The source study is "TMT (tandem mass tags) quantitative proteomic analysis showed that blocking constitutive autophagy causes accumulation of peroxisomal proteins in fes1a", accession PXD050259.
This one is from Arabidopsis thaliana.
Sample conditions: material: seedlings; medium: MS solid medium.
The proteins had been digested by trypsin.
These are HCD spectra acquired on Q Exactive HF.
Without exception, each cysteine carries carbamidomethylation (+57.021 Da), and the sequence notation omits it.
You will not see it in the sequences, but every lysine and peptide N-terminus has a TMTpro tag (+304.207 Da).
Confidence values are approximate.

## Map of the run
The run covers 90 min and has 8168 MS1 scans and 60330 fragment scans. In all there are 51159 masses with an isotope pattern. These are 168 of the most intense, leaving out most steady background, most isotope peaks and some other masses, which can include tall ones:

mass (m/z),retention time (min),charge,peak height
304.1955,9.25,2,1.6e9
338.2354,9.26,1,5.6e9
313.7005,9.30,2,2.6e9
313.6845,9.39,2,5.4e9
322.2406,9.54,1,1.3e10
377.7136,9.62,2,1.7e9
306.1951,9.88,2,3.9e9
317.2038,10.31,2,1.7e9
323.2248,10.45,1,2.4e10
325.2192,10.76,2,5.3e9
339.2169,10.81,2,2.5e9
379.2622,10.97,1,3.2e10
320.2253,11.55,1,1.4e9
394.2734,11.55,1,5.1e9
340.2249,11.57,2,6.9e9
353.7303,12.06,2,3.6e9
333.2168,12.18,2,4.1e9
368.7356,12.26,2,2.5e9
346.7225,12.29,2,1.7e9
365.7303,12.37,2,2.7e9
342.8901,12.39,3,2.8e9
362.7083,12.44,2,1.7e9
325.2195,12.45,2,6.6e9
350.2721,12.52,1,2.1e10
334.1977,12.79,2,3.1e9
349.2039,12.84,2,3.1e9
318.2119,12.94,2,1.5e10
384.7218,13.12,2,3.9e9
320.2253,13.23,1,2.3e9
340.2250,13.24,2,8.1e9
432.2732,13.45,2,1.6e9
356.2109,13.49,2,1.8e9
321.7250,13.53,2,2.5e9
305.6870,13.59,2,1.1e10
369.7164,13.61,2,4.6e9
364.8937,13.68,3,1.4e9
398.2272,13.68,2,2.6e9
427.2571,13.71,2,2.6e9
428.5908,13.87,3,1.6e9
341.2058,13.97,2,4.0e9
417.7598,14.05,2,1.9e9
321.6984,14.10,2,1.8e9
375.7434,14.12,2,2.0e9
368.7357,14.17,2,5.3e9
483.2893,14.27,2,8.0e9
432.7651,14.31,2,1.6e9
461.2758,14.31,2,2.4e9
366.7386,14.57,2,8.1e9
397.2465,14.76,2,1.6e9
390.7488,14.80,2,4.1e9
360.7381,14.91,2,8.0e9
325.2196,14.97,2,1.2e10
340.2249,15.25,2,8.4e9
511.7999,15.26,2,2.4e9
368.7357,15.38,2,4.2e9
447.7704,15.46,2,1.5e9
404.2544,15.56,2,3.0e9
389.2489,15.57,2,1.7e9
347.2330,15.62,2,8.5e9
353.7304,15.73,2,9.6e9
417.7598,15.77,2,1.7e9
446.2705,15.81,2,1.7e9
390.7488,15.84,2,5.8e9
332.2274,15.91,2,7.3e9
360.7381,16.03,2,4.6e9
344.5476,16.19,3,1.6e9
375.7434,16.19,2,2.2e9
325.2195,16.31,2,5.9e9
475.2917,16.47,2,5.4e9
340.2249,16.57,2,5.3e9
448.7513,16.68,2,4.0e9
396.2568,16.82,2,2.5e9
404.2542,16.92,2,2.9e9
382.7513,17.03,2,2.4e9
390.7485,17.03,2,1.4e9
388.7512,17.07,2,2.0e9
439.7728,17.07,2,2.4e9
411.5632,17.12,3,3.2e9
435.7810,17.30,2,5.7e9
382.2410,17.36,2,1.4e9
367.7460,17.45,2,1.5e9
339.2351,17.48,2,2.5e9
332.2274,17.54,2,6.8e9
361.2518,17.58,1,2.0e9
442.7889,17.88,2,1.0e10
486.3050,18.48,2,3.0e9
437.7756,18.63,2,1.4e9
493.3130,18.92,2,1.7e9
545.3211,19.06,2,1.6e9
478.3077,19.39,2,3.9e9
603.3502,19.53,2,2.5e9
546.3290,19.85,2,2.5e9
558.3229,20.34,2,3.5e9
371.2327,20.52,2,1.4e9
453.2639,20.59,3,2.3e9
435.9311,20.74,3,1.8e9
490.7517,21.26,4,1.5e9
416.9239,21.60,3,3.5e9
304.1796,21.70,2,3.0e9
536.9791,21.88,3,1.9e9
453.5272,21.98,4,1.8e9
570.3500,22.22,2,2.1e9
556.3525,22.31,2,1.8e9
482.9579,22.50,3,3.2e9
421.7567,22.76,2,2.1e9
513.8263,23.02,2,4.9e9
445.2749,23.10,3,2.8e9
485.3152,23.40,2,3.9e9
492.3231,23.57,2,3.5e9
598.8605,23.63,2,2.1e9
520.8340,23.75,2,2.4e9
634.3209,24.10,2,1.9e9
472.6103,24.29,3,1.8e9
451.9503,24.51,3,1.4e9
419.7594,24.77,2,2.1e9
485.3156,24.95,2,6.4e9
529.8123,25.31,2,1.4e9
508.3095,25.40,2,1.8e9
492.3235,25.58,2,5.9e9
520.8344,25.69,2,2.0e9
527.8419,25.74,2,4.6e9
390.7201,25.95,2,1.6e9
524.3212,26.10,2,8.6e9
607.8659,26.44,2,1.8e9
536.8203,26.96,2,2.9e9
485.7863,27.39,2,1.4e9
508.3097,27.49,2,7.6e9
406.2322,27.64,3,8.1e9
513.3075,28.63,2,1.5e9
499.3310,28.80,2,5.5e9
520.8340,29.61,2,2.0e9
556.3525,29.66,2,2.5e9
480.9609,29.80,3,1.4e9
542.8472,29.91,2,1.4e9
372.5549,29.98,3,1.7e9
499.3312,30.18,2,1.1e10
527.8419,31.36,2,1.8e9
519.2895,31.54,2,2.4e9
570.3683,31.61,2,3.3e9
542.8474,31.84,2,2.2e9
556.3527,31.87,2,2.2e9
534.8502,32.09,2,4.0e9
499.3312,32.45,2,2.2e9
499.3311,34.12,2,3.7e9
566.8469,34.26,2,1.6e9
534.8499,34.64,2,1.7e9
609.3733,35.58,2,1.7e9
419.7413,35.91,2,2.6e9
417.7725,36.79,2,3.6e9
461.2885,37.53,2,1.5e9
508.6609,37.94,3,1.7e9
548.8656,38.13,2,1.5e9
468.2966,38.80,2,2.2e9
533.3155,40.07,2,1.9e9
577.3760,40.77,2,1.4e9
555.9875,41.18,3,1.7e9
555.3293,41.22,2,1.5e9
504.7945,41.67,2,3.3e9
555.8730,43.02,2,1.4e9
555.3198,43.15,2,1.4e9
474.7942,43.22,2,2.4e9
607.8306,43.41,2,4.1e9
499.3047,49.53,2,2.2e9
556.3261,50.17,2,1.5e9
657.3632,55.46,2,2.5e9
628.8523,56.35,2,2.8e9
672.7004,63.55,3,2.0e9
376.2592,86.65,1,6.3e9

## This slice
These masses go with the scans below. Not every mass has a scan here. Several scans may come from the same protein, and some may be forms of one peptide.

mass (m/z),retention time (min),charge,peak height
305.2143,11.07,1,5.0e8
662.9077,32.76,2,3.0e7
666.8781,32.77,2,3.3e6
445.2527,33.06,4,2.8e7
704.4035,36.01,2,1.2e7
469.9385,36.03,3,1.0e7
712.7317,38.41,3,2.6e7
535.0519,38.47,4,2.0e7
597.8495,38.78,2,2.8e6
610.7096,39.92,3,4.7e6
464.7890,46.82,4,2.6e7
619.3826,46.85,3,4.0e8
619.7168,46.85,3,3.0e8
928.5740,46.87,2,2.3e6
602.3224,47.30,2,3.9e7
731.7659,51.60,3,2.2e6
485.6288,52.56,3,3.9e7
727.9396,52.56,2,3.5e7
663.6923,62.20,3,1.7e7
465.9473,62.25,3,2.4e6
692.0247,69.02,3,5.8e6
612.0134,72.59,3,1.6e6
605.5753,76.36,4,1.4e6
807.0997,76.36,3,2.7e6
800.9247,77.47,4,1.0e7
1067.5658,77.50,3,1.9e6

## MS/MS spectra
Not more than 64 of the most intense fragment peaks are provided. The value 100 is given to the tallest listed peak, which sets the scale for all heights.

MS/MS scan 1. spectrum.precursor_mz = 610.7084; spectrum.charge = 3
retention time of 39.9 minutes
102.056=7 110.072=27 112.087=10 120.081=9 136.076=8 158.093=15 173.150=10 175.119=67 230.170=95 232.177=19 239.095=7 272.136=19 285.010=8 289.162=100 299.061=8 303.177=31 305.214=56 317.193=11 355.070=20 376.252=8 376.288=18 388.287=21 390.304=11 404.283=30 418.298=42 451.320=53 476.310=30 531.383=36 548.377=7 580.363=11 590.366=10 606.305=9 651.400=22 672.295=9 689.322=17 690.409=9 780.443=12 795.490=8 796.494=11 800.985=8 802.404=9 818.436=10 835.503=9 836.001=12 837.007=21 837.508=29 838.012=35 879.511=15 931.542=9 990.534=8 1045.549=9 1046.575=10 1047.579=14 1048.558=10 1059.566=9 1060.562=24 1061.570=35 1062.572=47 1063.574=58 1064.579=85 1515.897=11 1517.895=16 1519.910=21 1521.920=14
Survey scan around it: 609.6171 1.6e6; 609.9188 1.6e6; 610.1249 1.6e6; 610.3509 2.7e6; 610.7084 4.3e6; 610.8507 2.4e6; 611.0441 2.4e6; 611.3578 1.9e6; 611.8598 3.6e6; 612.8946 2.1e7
Assigned peaks: 102.056: imm E, 305.214: tag ion, 376.288: a1, 404.283: b1, 451.320: y1, 476.310: b3++, 580.363: y2, 590.366: b5++, 651.400: y3, 690.409: b7++, 780.443: y4, 879.511: y5
Top candidate: VKDVEAEK
ID confidence: very strong, 99%
Source protein: Patatin (At1g33270, A0A178W4A0)

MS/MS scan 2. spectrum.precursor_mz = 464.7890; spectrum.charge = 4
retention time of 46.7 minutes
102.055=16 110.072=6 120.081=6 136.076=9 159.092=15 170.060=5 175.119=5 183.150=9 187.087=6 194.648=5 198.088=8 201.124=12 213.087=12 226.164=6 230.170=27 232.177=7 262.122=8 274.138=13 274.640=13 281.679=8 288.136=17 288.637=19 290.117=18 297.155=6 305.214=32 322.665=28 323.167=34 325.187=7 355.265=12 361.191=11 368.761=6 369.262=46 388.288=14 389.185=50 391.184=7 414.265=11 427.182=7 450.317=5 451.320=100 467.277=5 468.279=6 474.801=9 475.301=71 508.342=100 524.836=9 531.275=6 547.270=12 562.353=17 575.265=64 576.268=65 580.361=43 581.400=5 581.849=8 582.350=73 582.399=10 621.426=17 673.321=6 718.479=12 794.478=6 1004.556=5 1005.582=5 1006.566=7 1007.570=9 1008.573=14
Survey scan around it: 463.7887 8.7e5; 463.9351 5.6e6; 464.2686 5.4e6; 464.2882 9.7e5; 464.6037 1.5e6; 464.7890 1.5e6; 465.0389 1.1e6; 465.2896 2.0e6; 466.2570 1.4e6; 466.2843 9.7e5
Assigned peaks: 102.055: imm E, 226.164: y1++, 281.679: y2-H2O++, 305.214: tag ion, 369.262: b1++, 427.182: internal-PDVD, 451.320: y1, 475.301: b3++, 524.836: b4++, 562.353: y2-H2O, 580.361: y2, 582.350: b5++, 1004.556: y6-H2O
Top candidate: KPDVDIEK
ID confidence: very strong, 99%
Source protein: hypothetical protein (AT9943_LOCUS9383, A0A7G2EKA0)

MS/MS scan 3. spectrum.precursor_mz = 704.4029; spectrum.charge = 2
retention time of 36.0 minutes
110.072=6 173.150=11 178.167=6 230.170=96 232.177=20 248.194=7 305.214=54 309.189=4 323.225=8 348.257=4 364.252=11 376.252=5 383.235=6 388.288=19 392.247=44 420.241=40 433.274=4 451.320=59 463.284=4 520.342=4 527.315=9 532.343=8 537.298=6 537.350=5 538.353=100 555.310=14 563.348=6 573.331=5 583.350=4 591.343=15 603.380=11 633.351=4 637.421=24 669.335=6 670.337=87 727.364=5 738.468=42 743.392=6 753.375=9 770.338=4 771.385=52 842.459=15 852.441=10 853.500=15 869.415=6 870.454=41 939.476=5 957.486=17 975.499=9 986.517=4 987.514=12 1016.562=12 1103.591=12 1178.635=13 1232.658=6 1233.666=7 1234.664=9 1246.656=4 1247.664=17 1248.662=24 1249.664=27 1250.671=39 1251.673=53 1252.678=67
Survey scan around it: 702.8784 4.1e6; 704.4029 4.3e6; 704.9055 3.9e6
Assigned peaks: 305.214: tag ion, 364.252: a1, 392.247: b1, 451.320: y1, 520.342: y2-H2O, 527.315: a2, 537.298: b2-H2O, 538.353: y2, 555.310: b2, 637.421: y3, 670.337: b3, 738.468: y4, 743.392: a4, 753.375: b4-H2O, 771.385: b4, 842.459: a5, 852.441: b5-H2O, 853.500: y5, 870.454: b5, 939.476: b6-H2O, 957.486: b6, 1016.562: y6
Top candidate: SYDTVSK
ID confidence: very strong, 99%
Source protein: Translation initiation factor eIF2B subunit epsilon (At2g34970, O64760)

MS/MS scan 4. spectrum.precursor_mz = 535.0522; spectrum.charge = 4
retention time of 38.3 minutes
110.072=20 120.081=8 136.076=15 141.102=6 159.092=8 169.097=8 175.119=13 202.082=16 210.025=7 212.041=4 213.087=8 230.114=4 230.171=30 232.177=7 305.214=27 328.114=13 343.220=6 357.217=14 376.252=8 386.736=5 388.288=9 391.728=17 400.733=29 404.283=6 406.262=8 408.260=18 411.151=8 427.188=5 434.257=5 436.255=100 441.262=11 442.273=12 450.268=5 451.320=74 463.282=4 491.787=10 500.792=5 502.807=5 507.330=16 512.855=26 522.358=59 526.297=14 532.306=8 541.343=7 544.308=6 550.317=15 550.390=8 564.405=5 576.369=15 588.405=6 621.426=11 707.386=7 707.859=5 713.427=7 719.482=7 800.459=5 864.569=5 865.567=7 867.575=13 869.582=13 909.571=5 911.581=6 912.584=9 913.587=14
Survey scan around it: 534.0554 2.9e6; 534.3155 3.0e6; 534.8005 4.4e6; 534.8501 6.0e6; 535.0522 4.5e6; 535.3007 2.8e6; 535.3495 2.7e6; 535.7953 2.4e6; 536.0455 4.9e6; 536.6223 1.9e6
Assigned peaks: 110.072: imm H, 305.214: tag ion, 328.114: internal-PDD, 357.217: b4++, 391.728: b5-H2O++, 400.733: b5++, 406.262: b1, 441.262: b6-H2O++, 450.268: b6++, 451.320: y1, 491.787: b7-H2O++, 500.792: b7++, 522.358: y2, 544.308: b8++, 576.369: b3, 621.426: y3, 707.859: b11++, 713.427: b4, 800.459: b5
Top candidate: TIGHSVTSPDDTVAK via the M+1 peak
ID confidence: very strong, 99%
Source protein: Phosphomannomutase (PMM, O80840)

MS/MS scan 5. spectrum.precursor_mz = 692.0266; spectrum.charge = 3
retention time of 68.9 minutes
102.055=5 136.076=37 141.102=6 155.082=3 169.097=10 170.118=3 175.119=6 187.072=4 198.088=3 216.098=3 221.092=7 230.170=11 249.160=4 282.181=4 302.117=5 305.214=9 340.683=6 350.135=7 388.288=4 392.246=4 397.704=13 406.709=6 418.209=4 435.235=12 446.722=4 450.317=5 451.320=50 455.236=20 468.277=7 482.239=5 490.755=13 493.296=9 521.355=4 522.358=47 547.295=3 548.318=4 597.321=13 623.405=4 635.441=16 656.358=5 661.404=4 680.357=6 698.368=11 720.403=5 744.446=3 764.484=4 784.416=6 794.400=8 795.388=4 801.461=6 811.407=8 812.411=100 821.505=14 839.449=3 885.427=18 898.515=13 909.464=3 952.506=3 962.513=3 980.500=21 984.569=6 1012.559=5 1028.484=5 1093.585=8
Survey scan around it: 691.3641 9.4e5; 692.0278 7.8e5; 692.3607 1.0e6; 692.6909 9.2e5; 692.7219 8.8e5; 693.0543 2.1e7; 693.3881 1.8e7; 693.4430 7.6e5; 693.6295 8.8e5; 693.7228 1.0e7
Assigned peaks: 136.076: imm Y, 175.119: y1, 305.214: tag ion, 392.246: b1, 418.209: y3-NH3, 435.235: y3, 493.296: b2, 548.318: y4, 656.358: b3, 661.404: y5, 744.446: y6-CH4SO, 801.461: y7-CH4SO, 885.427: b5, 898.515: y8-CH4SO, 962.513: y8, 980.500: b6-H2O, 1012.559: y9-CH4SO
Top candidate: STYNDINPGM[Oxidation]IIPYR
ID confidence: very strong, 99%
Source protein: hypothetical protein (AT9943_LOCUS9383, A0A7G2EKA0)

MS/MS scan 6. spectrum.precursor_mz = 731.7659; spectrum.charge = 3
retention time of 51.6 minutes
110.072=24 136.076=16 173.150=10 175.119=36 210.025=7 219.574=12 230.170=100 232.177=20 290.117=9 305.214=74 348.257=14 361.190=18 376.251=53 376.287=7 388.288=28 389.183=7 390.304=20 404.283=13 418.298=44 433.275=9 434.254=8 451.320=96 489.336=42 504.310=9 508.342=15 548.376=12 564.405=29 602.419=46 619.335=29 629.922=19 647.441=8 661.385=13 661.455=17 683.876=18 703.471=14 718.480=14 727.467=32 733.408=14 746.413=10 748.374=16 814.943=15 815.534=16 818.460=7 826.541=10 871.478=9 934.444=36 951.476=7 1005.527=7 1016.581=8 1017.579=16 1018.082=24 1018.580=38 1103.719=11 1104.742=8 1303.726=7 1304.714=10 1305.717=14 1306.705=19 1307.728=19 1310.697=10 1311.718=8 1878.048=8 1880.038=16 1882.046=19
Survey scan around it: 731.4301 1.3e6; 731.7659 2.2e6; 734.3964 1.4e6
Assigned peaks: 136.076: imm Y, 305.214: tag ion, 348.257: a1, 376.251: b1, 433.275: b2, 451.320: y1, 504.310: b3, 564.405: y2, 619.335: b4, 629.922: y5++, 683.876: b8++, 727.467: y3, 733.408: b9++, 748.374: b5, 814.943: b10++, 826.541: y4, 871.478: b11++, 934.444: b7
Top candidate: AGADEADKVYLK via the M+1 peak
ID confidence: very strong, 99%
Source protein: Translation initiation factor eIF2B subunit epsilon (At2g34970, O64760)

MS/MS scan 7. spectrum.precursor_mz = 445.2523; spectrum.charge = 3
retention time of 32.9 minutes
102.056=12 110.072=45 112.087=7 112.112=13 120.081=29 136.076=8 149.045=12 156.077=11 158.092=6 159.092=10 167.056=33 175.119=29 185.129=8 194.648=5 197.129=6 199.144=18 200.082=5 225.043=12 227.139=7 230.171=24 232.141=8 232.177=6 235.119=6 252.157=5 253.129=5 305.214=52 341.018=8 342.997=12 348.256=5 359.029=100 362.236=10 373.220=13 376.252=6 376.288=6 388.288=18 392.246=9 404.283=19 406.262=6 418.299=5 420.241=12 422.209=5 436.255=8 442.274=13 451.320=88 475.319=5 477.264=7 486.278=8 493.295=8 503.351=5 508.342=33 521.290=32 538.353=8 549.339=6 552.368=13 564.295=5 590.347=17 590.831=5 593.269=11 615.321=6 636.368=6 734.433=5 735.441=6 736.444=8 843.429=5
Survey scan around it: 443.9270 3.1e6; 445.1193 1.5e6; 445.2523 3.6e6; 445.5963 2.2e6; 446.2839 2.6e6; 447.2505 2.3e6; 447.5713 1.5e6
Assigned peaks: 120.081: imm F, 305.214: tag ion, 392.246: a1, 420.241: b1, 451.320: y1, 477.264: b2, 564.295: b3
Top candidate: DGSGNFK via the M+1 peak
ID confidence: strong, 90%
Source protein: Probable pectinesterase/pectinesterase inhibitor 17 (PME17, O22149)

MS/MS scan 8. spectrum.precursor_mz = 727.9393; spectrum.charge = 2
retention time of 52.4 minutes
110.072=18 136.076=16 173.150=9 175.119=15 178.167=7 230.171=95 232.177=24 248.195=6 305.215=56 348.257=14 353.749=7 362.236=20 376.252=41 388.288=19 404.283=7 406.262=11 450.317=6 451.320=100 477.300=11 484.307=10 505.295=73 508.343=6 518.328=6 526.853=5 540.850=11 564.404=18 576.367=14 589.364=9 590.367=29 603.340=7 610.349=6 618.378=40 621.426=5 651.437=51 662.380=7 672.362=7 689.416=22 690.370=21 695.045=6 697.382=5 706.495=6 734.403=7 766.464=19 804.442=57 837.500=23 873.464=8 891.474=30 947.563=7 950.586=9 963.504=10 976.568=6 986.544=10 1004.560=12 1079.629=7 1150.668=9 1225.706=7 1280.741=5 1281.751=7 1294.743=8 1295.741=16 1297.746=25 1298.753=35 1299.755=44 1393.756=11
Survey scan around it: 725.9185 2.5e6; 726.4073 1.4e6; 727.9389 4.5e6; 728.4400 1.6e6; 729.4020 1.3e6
Assigned peaks: 305.215: tag ion, 348.257: a1, 376.252: b1, 451.320: y1, 477.300: a2, 505.295: b2, 564.404: y2, 618.378: b3, 651.437: y3, 689.416: b4, 766.464: y4, 804.442: b5, 837.500: y5, 873.464: b6-H2O, 891.474: b6, 950.586: y6, 976.568: a7, 986.544: b7-H2O, 1004.560: b7, 1079.629: y7
Top candidate: AEIADSIK
ID confidence: very strong, 99%
Source protein: hypothetical protein (AT9943_LOCUS9383, A0A7G2EKA0)

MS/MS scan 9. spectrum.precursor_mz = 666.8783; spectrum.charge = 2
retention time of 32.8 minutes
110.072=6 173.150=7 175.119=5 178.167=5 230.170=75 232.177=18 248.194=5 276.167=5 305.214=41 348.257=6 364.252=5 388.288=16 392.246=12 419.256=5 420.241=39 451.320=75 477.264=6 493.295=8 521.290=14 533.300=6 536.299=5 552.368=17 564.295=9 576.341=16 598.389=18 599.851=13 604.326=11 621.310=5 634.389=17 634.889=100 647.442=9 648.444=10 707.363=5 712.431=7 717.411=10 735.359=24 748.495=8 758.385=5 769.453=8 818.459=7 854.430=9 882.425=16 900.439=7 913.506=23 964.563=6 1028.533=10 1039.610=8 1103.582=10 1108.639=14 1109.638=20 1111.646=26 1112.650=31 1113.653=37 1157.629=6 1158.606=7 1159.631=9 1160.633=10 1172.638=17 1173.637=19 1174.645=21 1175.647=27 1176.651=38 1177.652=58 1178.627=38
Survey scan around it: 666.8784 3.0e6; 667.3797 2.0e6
Assigned peaks: 305.214: tag ion, 392.246: a1, 420.241: b1, 451.320: y1, 477.264: b2, 536.299: a3, 564.295: b3, 598.389: y2, 621.310: b4, 707.363: a5, 712.431: y3, 735.359: b5, 769.453: y4, 854.430: a6, 882.425: b6, 913.506: y6
Top candidate: DGSGNFK
ID confidence: strong, 90%
Source protein: Probable pectinesterase/pectinesterase inhibitor 17 (PME17, O22149)

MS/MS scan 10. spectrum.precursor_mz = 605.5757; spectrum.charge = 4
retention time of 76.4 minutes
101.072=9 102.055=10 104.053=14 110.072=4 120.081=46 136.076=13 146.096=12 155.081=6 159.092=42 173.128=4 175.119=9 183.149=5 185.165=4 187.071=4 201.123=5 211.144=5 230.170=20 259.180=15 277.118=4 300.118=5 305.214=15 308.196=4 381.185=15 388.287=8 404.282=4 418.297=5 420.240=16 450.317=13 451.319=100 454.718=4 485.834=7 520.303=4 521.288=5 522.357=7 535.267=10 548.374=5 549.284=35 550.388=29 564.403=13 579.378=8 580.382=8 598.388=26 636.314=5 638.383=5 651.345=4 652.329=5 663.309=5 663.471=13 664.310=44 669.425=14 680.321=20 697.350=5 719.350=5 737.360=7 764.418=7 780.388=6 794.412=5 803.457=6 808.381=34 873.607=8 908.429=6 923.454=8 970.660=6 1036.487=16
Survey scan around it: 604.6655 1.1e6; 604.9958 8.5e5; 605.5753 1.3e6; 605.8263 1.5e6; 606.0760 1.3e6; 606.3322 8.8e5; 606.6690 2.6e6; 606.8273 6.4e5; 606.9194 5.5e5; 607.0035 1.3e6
Assigned peaks: 101.072: imm Q, 102.055: imm E, 104.053: imm M, 155.081: internal-GP, 159.092: imm W, 183.149: internal-PL-CO, 187.071: internal-EG, 211.144: internal-PL, 305.214: tag ion, 308.196: internal-PPL, 420.240: b1, 451.319: y1, 485.834: y6++, 521.288: a2, 549.284: b2, 550.388: y2, 652.329: a3, 663.471: y3, 680.321: b3, 780.388: a4, 808.381: b4, 873.607: y5, 970.660: y6
Top candidate: DEMQWGDEGPPPLLVK
ID confidence: very strong, 99%
Source protein: Dihydroorotate dehydrogenase (quinone), mitochondrial (PYRD, P32746)

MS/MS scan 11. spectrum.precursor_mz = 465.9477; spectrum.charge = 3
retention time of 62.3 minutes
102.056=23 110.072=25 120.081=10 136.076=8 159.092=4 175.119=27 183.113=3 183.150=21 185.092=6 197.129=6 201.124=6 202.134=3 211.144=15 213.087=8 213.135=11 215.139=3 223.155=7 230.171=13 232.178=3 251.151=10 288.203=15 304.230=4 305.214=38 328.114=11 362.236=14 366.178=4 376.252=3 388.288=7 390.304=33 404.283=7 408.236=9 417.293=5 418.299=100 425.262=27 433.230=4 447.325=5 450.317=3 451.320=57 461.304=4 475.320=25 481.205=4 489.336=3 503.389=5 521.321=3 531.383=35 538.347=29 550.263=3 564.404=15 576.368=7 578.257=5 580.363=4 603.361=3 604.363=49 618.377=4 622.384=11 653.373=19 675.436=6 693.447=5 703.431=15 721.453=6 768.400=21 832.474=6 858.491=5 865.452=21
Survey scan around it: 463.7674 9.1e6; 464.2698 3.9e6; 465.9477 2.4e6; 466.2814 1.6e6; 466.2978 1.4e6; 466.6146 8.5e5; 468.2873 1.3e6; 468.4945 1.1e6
Assigned peaks: 110.072: imm H, 175.119: y1, 183.150: internal-LP-CO, 185.092: internal-PD-CO, 211.144: internal-LP, 213.087: internal-PD, 213.135: y3++, 223.155: internal-IH-CO, 251.151: internal-IH, 288.203: y2, 305.214: tag ion, 328.114: internal-PDD, 366.178: internal-DIH, 390.304: a1, 408.236: y3-NH3, 418.299: b1, 425.262: y3, 433.230: y7++, 481.205: internal-DDIH, 503.389: a2, 521.321: y4-NH3, 531.383: b2, 538.347: y4, 578.257: internal-PDDIH, 653.373: y5, 768.400: y6, 858.491: b5, 865.452: y7
Top candidate: LLPDDIHIR
ID confidence: very strong, 99%
Source protein: Patatin (At1g33270, A0A178W4A0)

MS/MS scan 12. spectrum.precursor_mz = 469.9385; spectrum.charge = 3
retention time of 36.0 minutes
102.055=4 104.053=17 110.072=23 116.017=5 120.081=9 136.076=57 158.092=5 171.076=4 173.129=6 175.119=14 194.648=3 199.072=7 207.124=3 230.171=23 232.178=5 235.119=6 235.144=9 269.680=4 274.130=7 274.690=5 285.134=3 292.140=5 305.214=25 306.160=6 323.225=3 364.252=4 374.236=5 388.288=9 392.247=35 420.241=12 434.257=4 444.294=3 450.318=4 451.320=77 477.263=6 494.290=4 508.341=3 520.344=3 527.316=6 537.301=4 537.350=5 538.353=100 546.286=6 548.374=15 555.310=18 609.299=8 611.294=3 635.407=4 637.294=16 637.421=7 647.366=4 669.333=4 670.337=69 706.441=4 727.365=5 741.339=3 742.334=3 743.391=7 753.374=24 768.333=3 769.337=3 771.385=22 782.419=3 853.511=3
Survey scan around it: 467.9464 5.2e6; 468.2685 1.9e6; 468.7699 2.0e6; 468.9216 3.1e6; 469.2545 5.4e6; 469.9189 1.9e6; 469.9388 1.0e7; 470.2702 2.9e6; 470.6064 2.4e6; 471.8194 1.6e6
The same neutral mass as scan 3, at another charge and at about the same time. Shared peaks include scan 3's b1, b2, b3, b4, y1, y2 and y3.
Assigned peaks: 136.076: imm Y, 269.680: y2++, 305.214: tag ion, 364.252: a1, 392.247: b1, 451.320: y1, 520.344: y2-H2O, 527.316: a2, 537.301: b2-H2O, 538.353: y2, 555.310: b2, 637.421: y3, 670.337: b3, 743.391: a4, 753.374: b4-H2O, 771.385: b4
Top candidate: SYDTVSK
ID confidence: very strong, 98%
Source protein: Translation initiation factor eIF2B subunit epsilon (At2g34970, O64760)

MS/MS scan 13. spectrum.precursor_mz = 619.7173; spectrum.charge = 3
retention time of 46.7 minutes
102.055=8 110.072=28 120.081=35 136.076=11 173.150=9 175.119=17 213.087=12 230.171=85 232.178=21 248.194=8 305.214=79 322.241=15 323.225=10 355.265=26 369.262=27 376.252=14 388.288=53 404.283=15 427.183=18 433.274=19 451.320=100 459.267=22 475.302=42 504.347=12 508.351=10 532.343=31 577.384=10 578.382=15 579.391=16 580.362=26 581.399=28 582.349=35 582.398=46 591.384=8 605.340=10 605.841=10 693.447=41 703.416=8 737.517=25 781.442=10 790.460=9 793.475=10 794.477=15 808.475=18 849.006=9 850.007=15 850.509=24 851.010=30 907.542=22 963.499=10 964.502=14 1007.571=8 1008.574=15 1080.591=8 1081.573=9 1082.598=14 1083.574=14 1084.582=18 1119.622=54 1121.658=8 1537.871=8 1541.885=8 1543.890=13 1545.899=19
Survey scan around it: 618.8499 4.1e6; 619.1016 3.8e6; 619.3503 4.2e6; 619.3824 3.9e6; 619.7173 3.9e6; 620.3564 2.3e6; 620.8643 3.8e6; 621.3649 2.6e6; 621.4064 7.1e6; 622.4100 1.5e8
Assigned peaks: 102.055: imm E, 305.214: tag ion, 369.262: b1++, 427.183: internal-PDVD, 451.320: y1, 475.302: b3++, 580.362: y2, 582.349: b5++, 693.447: y3, 703.416: b7++, 737.517: b1, 790.460: y4-H2O, 808.475: y4, 907.542: y5, 1119.622: y7
Top candidate: KPDVDIEK via the M+1 peak
ID confidence: very strong, 99%
Source protein: hypothetical protein (AT9943_LOCUS9383, A0A7G2EKA0)

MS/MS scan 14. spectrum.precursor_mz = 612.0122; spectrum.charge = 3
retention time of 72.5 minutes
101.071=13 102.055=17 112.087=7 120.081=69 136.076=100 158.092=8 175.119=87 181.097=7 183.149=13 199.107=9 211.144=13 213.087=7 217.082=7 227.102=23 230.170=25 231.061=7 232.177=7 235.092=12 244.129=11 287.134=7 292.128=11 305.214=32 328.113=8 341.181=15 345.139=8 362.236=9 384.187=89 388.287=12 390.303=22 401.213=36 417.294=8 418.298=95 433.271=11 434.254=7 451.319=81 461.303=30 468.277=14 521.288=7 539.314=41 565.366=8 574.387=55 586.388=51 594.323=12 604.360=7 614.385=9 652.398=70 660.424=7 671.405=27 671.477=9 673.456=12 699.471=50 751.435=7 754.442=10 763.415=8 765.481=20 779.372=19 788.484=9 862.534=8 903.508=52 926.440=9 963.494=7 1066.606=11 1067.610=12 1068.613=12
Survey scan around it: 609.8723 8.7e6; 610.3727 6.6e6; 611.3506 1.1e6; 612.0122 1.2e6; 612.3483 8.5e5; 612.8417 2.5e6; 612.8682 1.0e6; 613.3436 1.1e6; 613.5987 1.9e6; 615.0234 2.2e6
Assigned peaks: 136.076: imm Y, 305.214: tag ion, 362.236: b1, 401.213: y4-NH3++, 451.319: y1, 461.303: b2, 574.387: b3, 614.385: y2, 671.405: y3, 673.456: b4, 754.442: y4-CH4SO, 788.484: b5, 903.508: b6
Top candidate: GVLVDDIM[Oxidation]GYK
ID confidence: very strong, 99%
Source protein: Translation initiation factor eIF2B subunit epsilon (At2g34970, O64760)

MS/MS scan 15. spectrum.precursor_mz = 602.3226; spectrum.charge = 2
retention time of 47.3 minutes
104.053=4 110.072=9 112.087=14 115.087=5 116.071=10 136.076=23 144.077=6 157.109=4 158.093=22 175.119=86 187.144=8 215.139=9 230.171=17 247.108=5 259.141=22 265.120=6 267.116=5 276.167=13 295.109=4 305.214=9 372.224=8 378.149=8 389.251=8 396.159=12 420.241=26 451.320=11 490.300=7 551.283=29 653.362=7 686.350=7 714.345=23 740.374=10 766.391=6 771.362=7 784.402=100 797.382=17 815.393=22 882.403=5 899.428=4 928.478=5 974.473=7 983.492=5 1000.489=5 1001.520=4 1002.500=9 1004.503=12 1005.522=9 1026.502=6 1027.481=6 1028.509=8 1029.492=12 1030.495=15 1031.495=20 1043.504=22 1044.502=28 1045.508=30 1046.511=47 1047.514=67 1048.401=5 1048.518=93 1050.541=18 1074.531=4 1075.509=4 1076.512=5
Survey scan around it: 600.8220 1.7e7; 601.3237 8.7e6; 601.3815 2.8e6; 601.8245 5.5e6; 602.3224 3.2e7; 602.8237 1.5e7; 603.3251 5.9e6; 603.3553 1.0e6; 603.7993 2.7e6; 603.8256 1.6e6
Assigned peaks: 104.053: imm M, 112.087: imm R-NH3, 136.076: imm Y, 157.109: y1-H2O, 158.093: y1-NH3, 175.119: y1, 187.144: internal-TL-CO, 215.139: internal-TL, 247.108: internal-YT-H2O, 259.141: y2-NH3, 265.120: internal-YT, 267.116: internal-MY-CO, 276.167: y2, 295.109: internal-MY, 305.214: tag ion, 372.224: y3-NH3, 378.149: internal-MYT-H2O, 389.251: y3, 396.159: internal-MYT, 420.241: b1, 490.300: y4, 551.283: b2, 653.362: y5, 686.350: a3, 714.345: b3, 766.391: y6-H2O, 784.402: y6, 797.382: b4-H2O, 815.393: b4, 928.478: b5
Top candidate: DMYTLTR
ID confidence: very strong, 99%
Source protein: Dihydroorotate dehydrogenase (quinone), mitochondrial (PYRD, P32746)

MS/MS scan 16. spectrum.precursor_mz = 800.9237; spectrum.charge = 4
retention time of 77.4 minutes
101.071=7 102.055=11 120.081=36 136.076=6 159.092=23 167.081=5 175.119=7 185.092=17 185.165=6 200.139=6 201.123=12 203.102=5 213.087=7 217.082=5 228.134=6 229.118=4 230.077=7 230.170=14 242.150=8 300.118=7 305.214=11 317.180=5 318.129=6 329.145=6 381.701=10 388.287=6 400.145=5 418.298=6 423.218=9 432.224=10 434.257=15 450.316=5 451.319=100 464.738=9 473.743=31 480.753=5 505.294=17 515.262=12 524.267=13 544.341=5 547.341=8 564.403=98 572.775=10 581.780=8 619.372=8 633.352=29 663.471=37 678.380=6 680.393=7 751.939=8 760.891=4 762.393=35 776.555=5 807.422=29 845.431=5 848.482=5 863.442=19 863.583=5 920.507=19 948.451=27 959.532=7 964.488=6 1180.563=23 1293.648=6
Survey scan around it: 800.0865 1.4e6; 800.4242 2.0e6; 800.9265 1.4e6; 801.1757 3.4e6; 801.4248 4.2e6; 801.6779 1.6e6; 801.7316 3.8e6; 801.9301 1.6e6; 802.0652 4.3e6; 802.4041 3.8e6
Assigned peaks: 101.071: imm Q, 102.055: imm E, 159.092: imm W, 185.092: internal-TT-H2O, 200.139: internal-QV-CO, 201.123: internal-SL, 203.102: internal-TT, 217.082: internal-TD, 228.134: internal-QV, 229.118: internal-DI, 230.077: internal-ND, 242.150: internal-IQ, 300.118: internal-TTD-H2O, 305.214: tag ion, 318.129: internal-TTD, 329.145: internal-AQE, 434.257: b1, 451.319: y1, 505.294: b2, 564.403: y2, 633.352: b3, 663.471: y3, 762.393: b4, 776.555: y4, 845.431: b5-H2O, 863.442: b5, 863.583: y5, 964.488: b6, 1180.563: b8, 1293.648: b9
Top candidate: EAQETTTDIQVVNDSTWDSLVLK
ID confidence: very strong, 99%
Source protein: Thioredoxin M2, chloroplastic (TRXM2, Q9SEU8)

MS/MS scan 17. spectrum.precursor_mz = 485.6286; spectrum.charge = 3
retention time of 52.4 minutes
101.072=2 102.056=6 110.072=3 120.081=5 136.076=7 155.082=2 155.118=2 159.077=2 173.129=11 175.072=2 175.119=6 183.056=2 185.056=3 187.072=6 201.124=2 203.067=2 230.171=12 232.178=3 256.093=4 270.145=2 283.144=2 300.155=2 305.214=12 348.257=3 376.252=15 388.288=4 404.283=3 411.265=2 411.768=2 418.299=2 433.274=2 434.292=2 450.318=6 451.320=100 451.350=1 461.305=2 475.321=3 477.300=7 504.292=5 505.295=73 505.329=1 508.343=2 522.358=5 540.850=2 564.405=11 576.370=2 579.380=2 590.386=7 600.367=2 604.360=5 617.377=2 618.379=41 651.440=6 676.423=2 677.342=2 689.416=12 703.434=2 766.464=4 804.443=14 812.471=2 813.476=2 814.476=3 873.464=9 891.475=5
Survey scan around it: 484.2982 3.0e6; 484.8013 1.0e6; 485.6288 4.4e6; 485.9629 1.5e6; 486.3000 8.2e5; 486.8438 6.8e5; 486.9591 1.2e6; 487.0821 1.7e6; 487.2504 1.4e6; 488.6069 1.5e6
The same neutral mass as scan 8, in a different charge state and at about the same time. Recurring here: scan 8's b3, b4, b5, b6, y1, y2, y3 and y4.
Assigned peaks: 102.056: imm E, 159.077: internal-AD-CO, 173.129: internal-SI-CO, 175.072: internal-DS-CO, 185.056: internal-DS-H2O, 187.072: internal-AD, 201.124: internal-SI, 203.067: internal-DS, 300.155: internal-IAD, 305.214: tag ion, 348.257: a1, 376.252: b1, 434.292: y1-NH3, 451.320: y1, 477.300: a2, 505.295: b2, 564.405: y2, 590.386: a3, 600.367: b3-H2O, 618.379: b3, 651.440: y3, 689.416: b4, 766.464: y4, 804.443: b5, 873.464: b6-H2O, 891.475: b6
Top candidate: AEIADSIK
ID confidence: very strong, 99%
Source protein: hypothetical protein (AT9943_LOCUS9383, A0A7G2EKA0)

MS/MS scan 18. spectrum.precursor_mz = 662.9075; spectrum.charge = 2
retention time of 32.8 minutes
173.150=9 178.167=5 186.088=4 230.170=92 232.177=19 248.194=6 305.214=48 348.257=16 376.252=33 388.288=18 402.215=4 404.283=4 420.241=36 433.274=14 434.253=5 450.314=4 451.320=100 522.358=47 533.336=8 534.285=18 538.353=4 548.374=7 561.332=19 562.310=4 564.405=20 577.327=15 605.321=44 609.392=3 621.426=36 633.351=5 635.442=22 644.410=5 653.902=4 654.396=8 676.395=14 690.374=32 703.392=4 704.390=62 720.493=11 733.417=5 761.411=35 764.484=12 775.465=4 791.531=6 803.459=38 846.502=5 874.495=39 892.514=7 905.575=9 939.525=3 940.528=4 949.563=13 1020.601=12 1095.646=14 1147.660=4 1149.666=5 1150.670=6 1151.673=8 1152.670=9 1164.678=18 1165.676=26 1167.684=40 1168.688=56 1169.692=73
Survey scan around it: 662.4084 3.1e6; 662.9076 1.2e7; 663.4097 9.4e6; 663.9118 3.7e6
Assigned peaks: 305.214: tag ion, 420.241: b1, 451.320: y1, 522.358: y2, 534.285: b2, 577.327: a3, 605.321: b3, 621.426: y3, 653.902: parent-H2O++, 654.396: parent-NH3++, 676.395: a4, 704.390: b4, 720.493: y4, 775.465: a5, 791.531: y5, 803.459: b5, 846.502: a6, 874.495: b6, 905.575: y6
Top candidate: DNAVVAK
ID confidence: strong, 90%
Source protein: Probable pectinesterase/pectinesterase inhibitor 17 (PME17, O22149)

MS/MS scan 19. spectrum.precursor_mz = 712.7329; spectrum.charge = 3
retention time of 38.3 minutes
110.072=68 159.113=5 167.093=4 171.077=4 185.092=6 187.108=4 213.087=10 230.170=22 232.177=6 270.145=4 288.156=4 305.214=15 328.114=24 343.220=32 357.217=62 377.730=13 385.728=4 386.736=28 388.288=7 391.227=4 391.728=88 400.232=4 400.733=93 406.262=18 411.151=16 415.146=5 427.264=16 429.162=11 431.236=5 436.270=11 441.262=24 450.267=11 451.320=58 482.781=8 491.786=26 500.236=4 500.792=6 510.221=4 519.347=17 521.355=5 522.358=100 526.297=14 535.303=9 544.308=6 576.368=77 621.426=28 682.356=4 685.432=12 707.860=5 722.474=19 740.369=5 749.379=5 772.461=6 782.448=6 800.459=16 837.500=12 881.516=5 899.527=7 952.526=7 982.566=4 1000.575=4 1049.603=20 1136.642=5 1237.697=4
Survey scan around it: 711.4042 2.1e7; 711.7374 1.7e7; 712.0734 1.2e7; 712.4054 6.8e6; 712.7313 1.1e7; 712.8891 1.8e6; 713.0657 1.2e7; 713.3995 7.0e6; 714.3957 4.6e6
Assigned peaks: 110.072: imm H, 159.113: internal-SV-CO, 185.092: internal-SP, 187.108: internal-SV, 213.087: internal-PD, 270.145: internal-SVT-H2O, 288.156: internal-SVT, 305.214: tag ion, 328.114: internal-PDD, 357.217: b4++, 391.728: b5-H2O++, 400.733: b5++, 406.262: b1, 415.146: internal-SPDD, 429.162: internal-PDDT, 441.262: b6-H2O++, 450.267: b6++, 451.320: y1, 491.786: b7-H2O++, 500.792: b7++, 519.347: b2, 522.358: y2, 535.303: b8-H2O++, 544.308: b8++, 576.368: b3, 621.426: y3, 707.860: b11++, 722.474: y4, 749.379: b12-H2O++, 772.461: a5, 782.448: b5-H2O, 800.459: b5, 837.500: y5, 881.516: b6-H2O, 899.527: b6, 952.526: y6, 982.566: b7-H2O, 1000.575: b7
Top candidate: TIGHSVTSPDDTVAK
ID confidence: very strong, 99%
Source protein: Phosphomannomutase (PMM, O80840)

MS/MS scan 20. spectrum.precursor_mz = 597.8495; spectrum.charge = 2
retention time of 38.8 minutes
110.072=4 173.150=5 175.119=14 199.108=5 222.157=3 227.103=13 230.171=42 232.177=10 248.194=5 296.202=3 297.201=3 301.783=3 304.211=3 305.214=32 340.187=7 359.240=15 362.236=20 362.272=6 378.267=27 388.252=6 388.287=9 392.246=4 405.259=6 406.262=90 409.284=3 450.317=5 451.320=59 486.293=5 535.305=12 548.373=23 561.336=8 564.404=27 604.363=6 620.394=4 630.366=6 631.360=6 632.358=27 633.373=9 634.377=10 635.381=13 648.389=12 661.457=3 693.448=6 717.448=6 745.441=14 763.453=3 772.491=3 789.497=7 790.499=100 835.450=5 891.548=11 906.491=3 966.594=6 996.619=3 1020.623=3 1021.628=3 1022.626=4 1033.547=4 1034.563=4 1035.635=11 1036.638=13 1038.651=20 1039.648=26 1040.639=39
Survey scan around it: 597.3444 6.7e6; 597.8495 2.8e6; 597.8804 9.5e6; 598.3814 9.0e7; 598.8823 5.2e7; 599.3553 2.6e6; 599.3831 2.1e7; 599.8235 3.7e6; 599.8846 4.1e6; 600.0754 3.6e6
Assigned peaks: 175.119: y1, 305.214: tag ion, 359.240: y3, 392.246: b1, 835.450: b6, 906.491: b7
Top candidate: SISAGDALR via the M+1 peak
ID confidence: very weak, 35%
Also possible: GEILRM[Oxidation]R - very weak, 15%
Source protein: Translation initiation factor eIF2B subunit epsilon (At2g34970, O64760), if the peptide is right

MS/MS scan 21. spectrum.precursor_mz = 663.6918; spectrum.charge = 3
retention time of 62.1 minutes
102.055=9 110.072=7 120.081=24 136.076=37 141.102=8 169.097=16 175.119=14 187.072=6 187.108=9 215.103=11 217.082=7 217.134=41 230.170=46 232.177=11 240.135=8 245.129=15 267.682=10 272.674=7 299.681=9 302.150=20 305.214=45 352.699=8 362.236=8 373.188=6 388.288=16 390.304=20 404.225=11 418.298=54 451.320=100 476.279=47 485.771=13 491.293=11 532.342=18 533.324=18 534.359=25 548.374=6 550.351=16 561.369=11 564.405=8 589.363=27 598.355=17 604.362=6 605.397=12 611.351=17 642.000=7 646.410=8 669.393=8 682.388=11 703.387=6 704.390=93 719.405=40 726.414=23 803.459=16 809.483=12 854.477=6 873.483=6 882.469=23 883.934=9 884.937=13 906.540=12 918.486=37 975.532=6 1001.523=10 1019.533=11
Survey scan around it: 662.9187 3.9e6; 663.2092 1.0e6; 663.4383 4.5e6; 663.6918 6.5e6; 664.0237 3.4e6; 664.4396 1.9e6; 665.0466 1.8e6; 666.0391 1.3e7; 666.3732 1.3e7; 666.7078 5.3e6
Assigned peaks: 120.081: imm F, 267.682: y2-CH4SO++, 299.681: y2++, 302.150: internal-PFG, 305.214: tag ion, 362.236: b1, 373.188: internal-PFGA, 451.320: y1, 476.279: b2, 485.771: y6++, 534.359: y2-CH4SO, 561.369: a3, 589.363: b3, 598.355: y2, 605.397: y3-CH4SO, 669.393: y3, 704.390: b4, 726.414: y4, 803.459: b5, 809.483: y5-CH4SO, 873.483: y5, 906.540: y6-CH4SO, 918.486: b6, 1001.523: b7-H2O, 1019.533: b7
Top candidate: GNIDVDTPFGAM[Oxidation]K
ID confidence: very strong, 99%
Source protein: hypothetical protein (AT9943_LOCUS9383, A0A7G2EKA0)

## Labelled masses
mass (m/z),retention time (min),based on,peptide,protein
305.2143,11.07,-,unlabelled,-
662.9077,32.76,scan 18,DNAVVAK,PME17
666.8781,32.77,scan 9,DGSGNFK,PME17
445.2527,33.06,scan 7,DGSGNFK via the M+1 peak,PME17
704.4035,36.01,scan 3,SYDTVSK,Translation initiation factor eIF2B subunit epsilon (O64760)
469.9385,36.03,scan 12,SYDTVSK,Translation initiation factor eIF2B subunit epsilon (O64760)
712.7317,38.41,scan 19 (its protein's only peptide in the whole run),TIGHSVTSPDDTVAK,PMM (rests on one peptide)
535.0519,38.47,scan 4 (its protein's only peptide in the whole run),TIGHSVTSPDDTVAK via the M+1 peak,PMM (rests on one peptide)
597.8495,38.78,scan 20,SISAGDALR via the M+1 peak (only a guess),"Translation initiation factor eIF2B subunit epsilon (O64760), if the peptide is right"
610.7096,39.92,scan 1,VKDVEAEK,Patatin (A0A178W4A0)
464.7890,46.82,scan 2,KPDVDIEK,hypothetical protein (A0A7G2EKA0)
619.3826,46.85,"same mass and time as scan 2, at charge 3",KPDVDIEK,hypothetical protein (A0A7G2EKA0)
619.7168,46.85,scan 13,KPDVDIEK via the M+1 peak,hypothetical protein (A0A7G2EKA0)
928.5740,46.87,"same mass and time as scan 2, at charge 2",KPDVDIEK,hypothetical protein (A0A7G2EKA0)
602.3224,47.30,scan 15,DMYTLTR,PYRD
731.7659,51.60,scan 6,AGADEADKVYLK via the M+1 peak,Translation initiation factor eIF2B subunit epsilon (O64760)
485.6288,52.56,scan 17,AEIADSIK,hypothetical protein (A0A7G2EKA0)
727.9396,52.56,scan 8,AEIADSIK,hypothetical protein (A0A7G2EKA0)
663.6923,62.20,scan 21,GNIDVDTPFGAM[Oxidation]K,hypothetical protein (A0A7G2EKA0)
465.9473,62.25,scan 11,LLPDDIHIR,Patatin (A0A178W4A0)
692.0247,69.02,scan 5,STYNDINPGM[Oxidation]IIPYR,hypothetical protein (A0A7G2EKA0)
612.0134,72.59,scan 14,GVLVDDIM[Oxidation]GYK,Translation initiation factor eIF2B subunit epsilon (O64760)
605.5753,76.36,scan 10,DEMQWGDEGPPPLLVK,PYRD
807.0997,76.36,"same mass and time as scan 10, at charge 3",DEMQWGDEGPPPLLVK,PYRD
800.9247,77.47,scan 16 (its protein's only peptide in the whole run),EAQETTTDIQVVNDSTWDSLVLK,TRXM2 (rests on one peptide)
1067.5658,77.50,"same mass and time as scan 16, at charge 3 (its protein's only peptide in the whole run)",EAQETTTDIQVVNDSTWDSLVLK,TRXM2 (rests on one peptide)

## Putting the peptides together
- Scans 1 and 11: 2 peptides of Patatin (At1g33270, A0A178W4A0). These scans cover residues 103-110 and 204-212 of its 369 residues.
- Scans 2, 5, 8, 13, 17 and 21: 4 peptides of hypothetical protein (AT9943_LOCUS9383, A0A7G2EKA0). These scans cover residues 147-161, 191-198, 244-251 and 290-302 of its 335 residues.
- Scans 3, 6, 12 and 14: 3 peptides of Translation initiation factor eIF2B subunit epsilon (At2g34970, O64760). These scans cover residues 265-275, 294-300 and 690-701 of its 730 residues. Scan 20 may belong here too.
- Scans 7, 9 and 18: 2 peptides of Probable pectinesterase/pectinesterase inhibitor 17 (PME17, O22149). These scans cover residues 205-218 of its 511 residues.
- Scans 10 and 15: 2 peptides of Dihydroorotate dehydrogenase (quinone), mitochondrial (PYRD, P32746). These scans cover residues 304-319 and 384-390 of its 460 residues.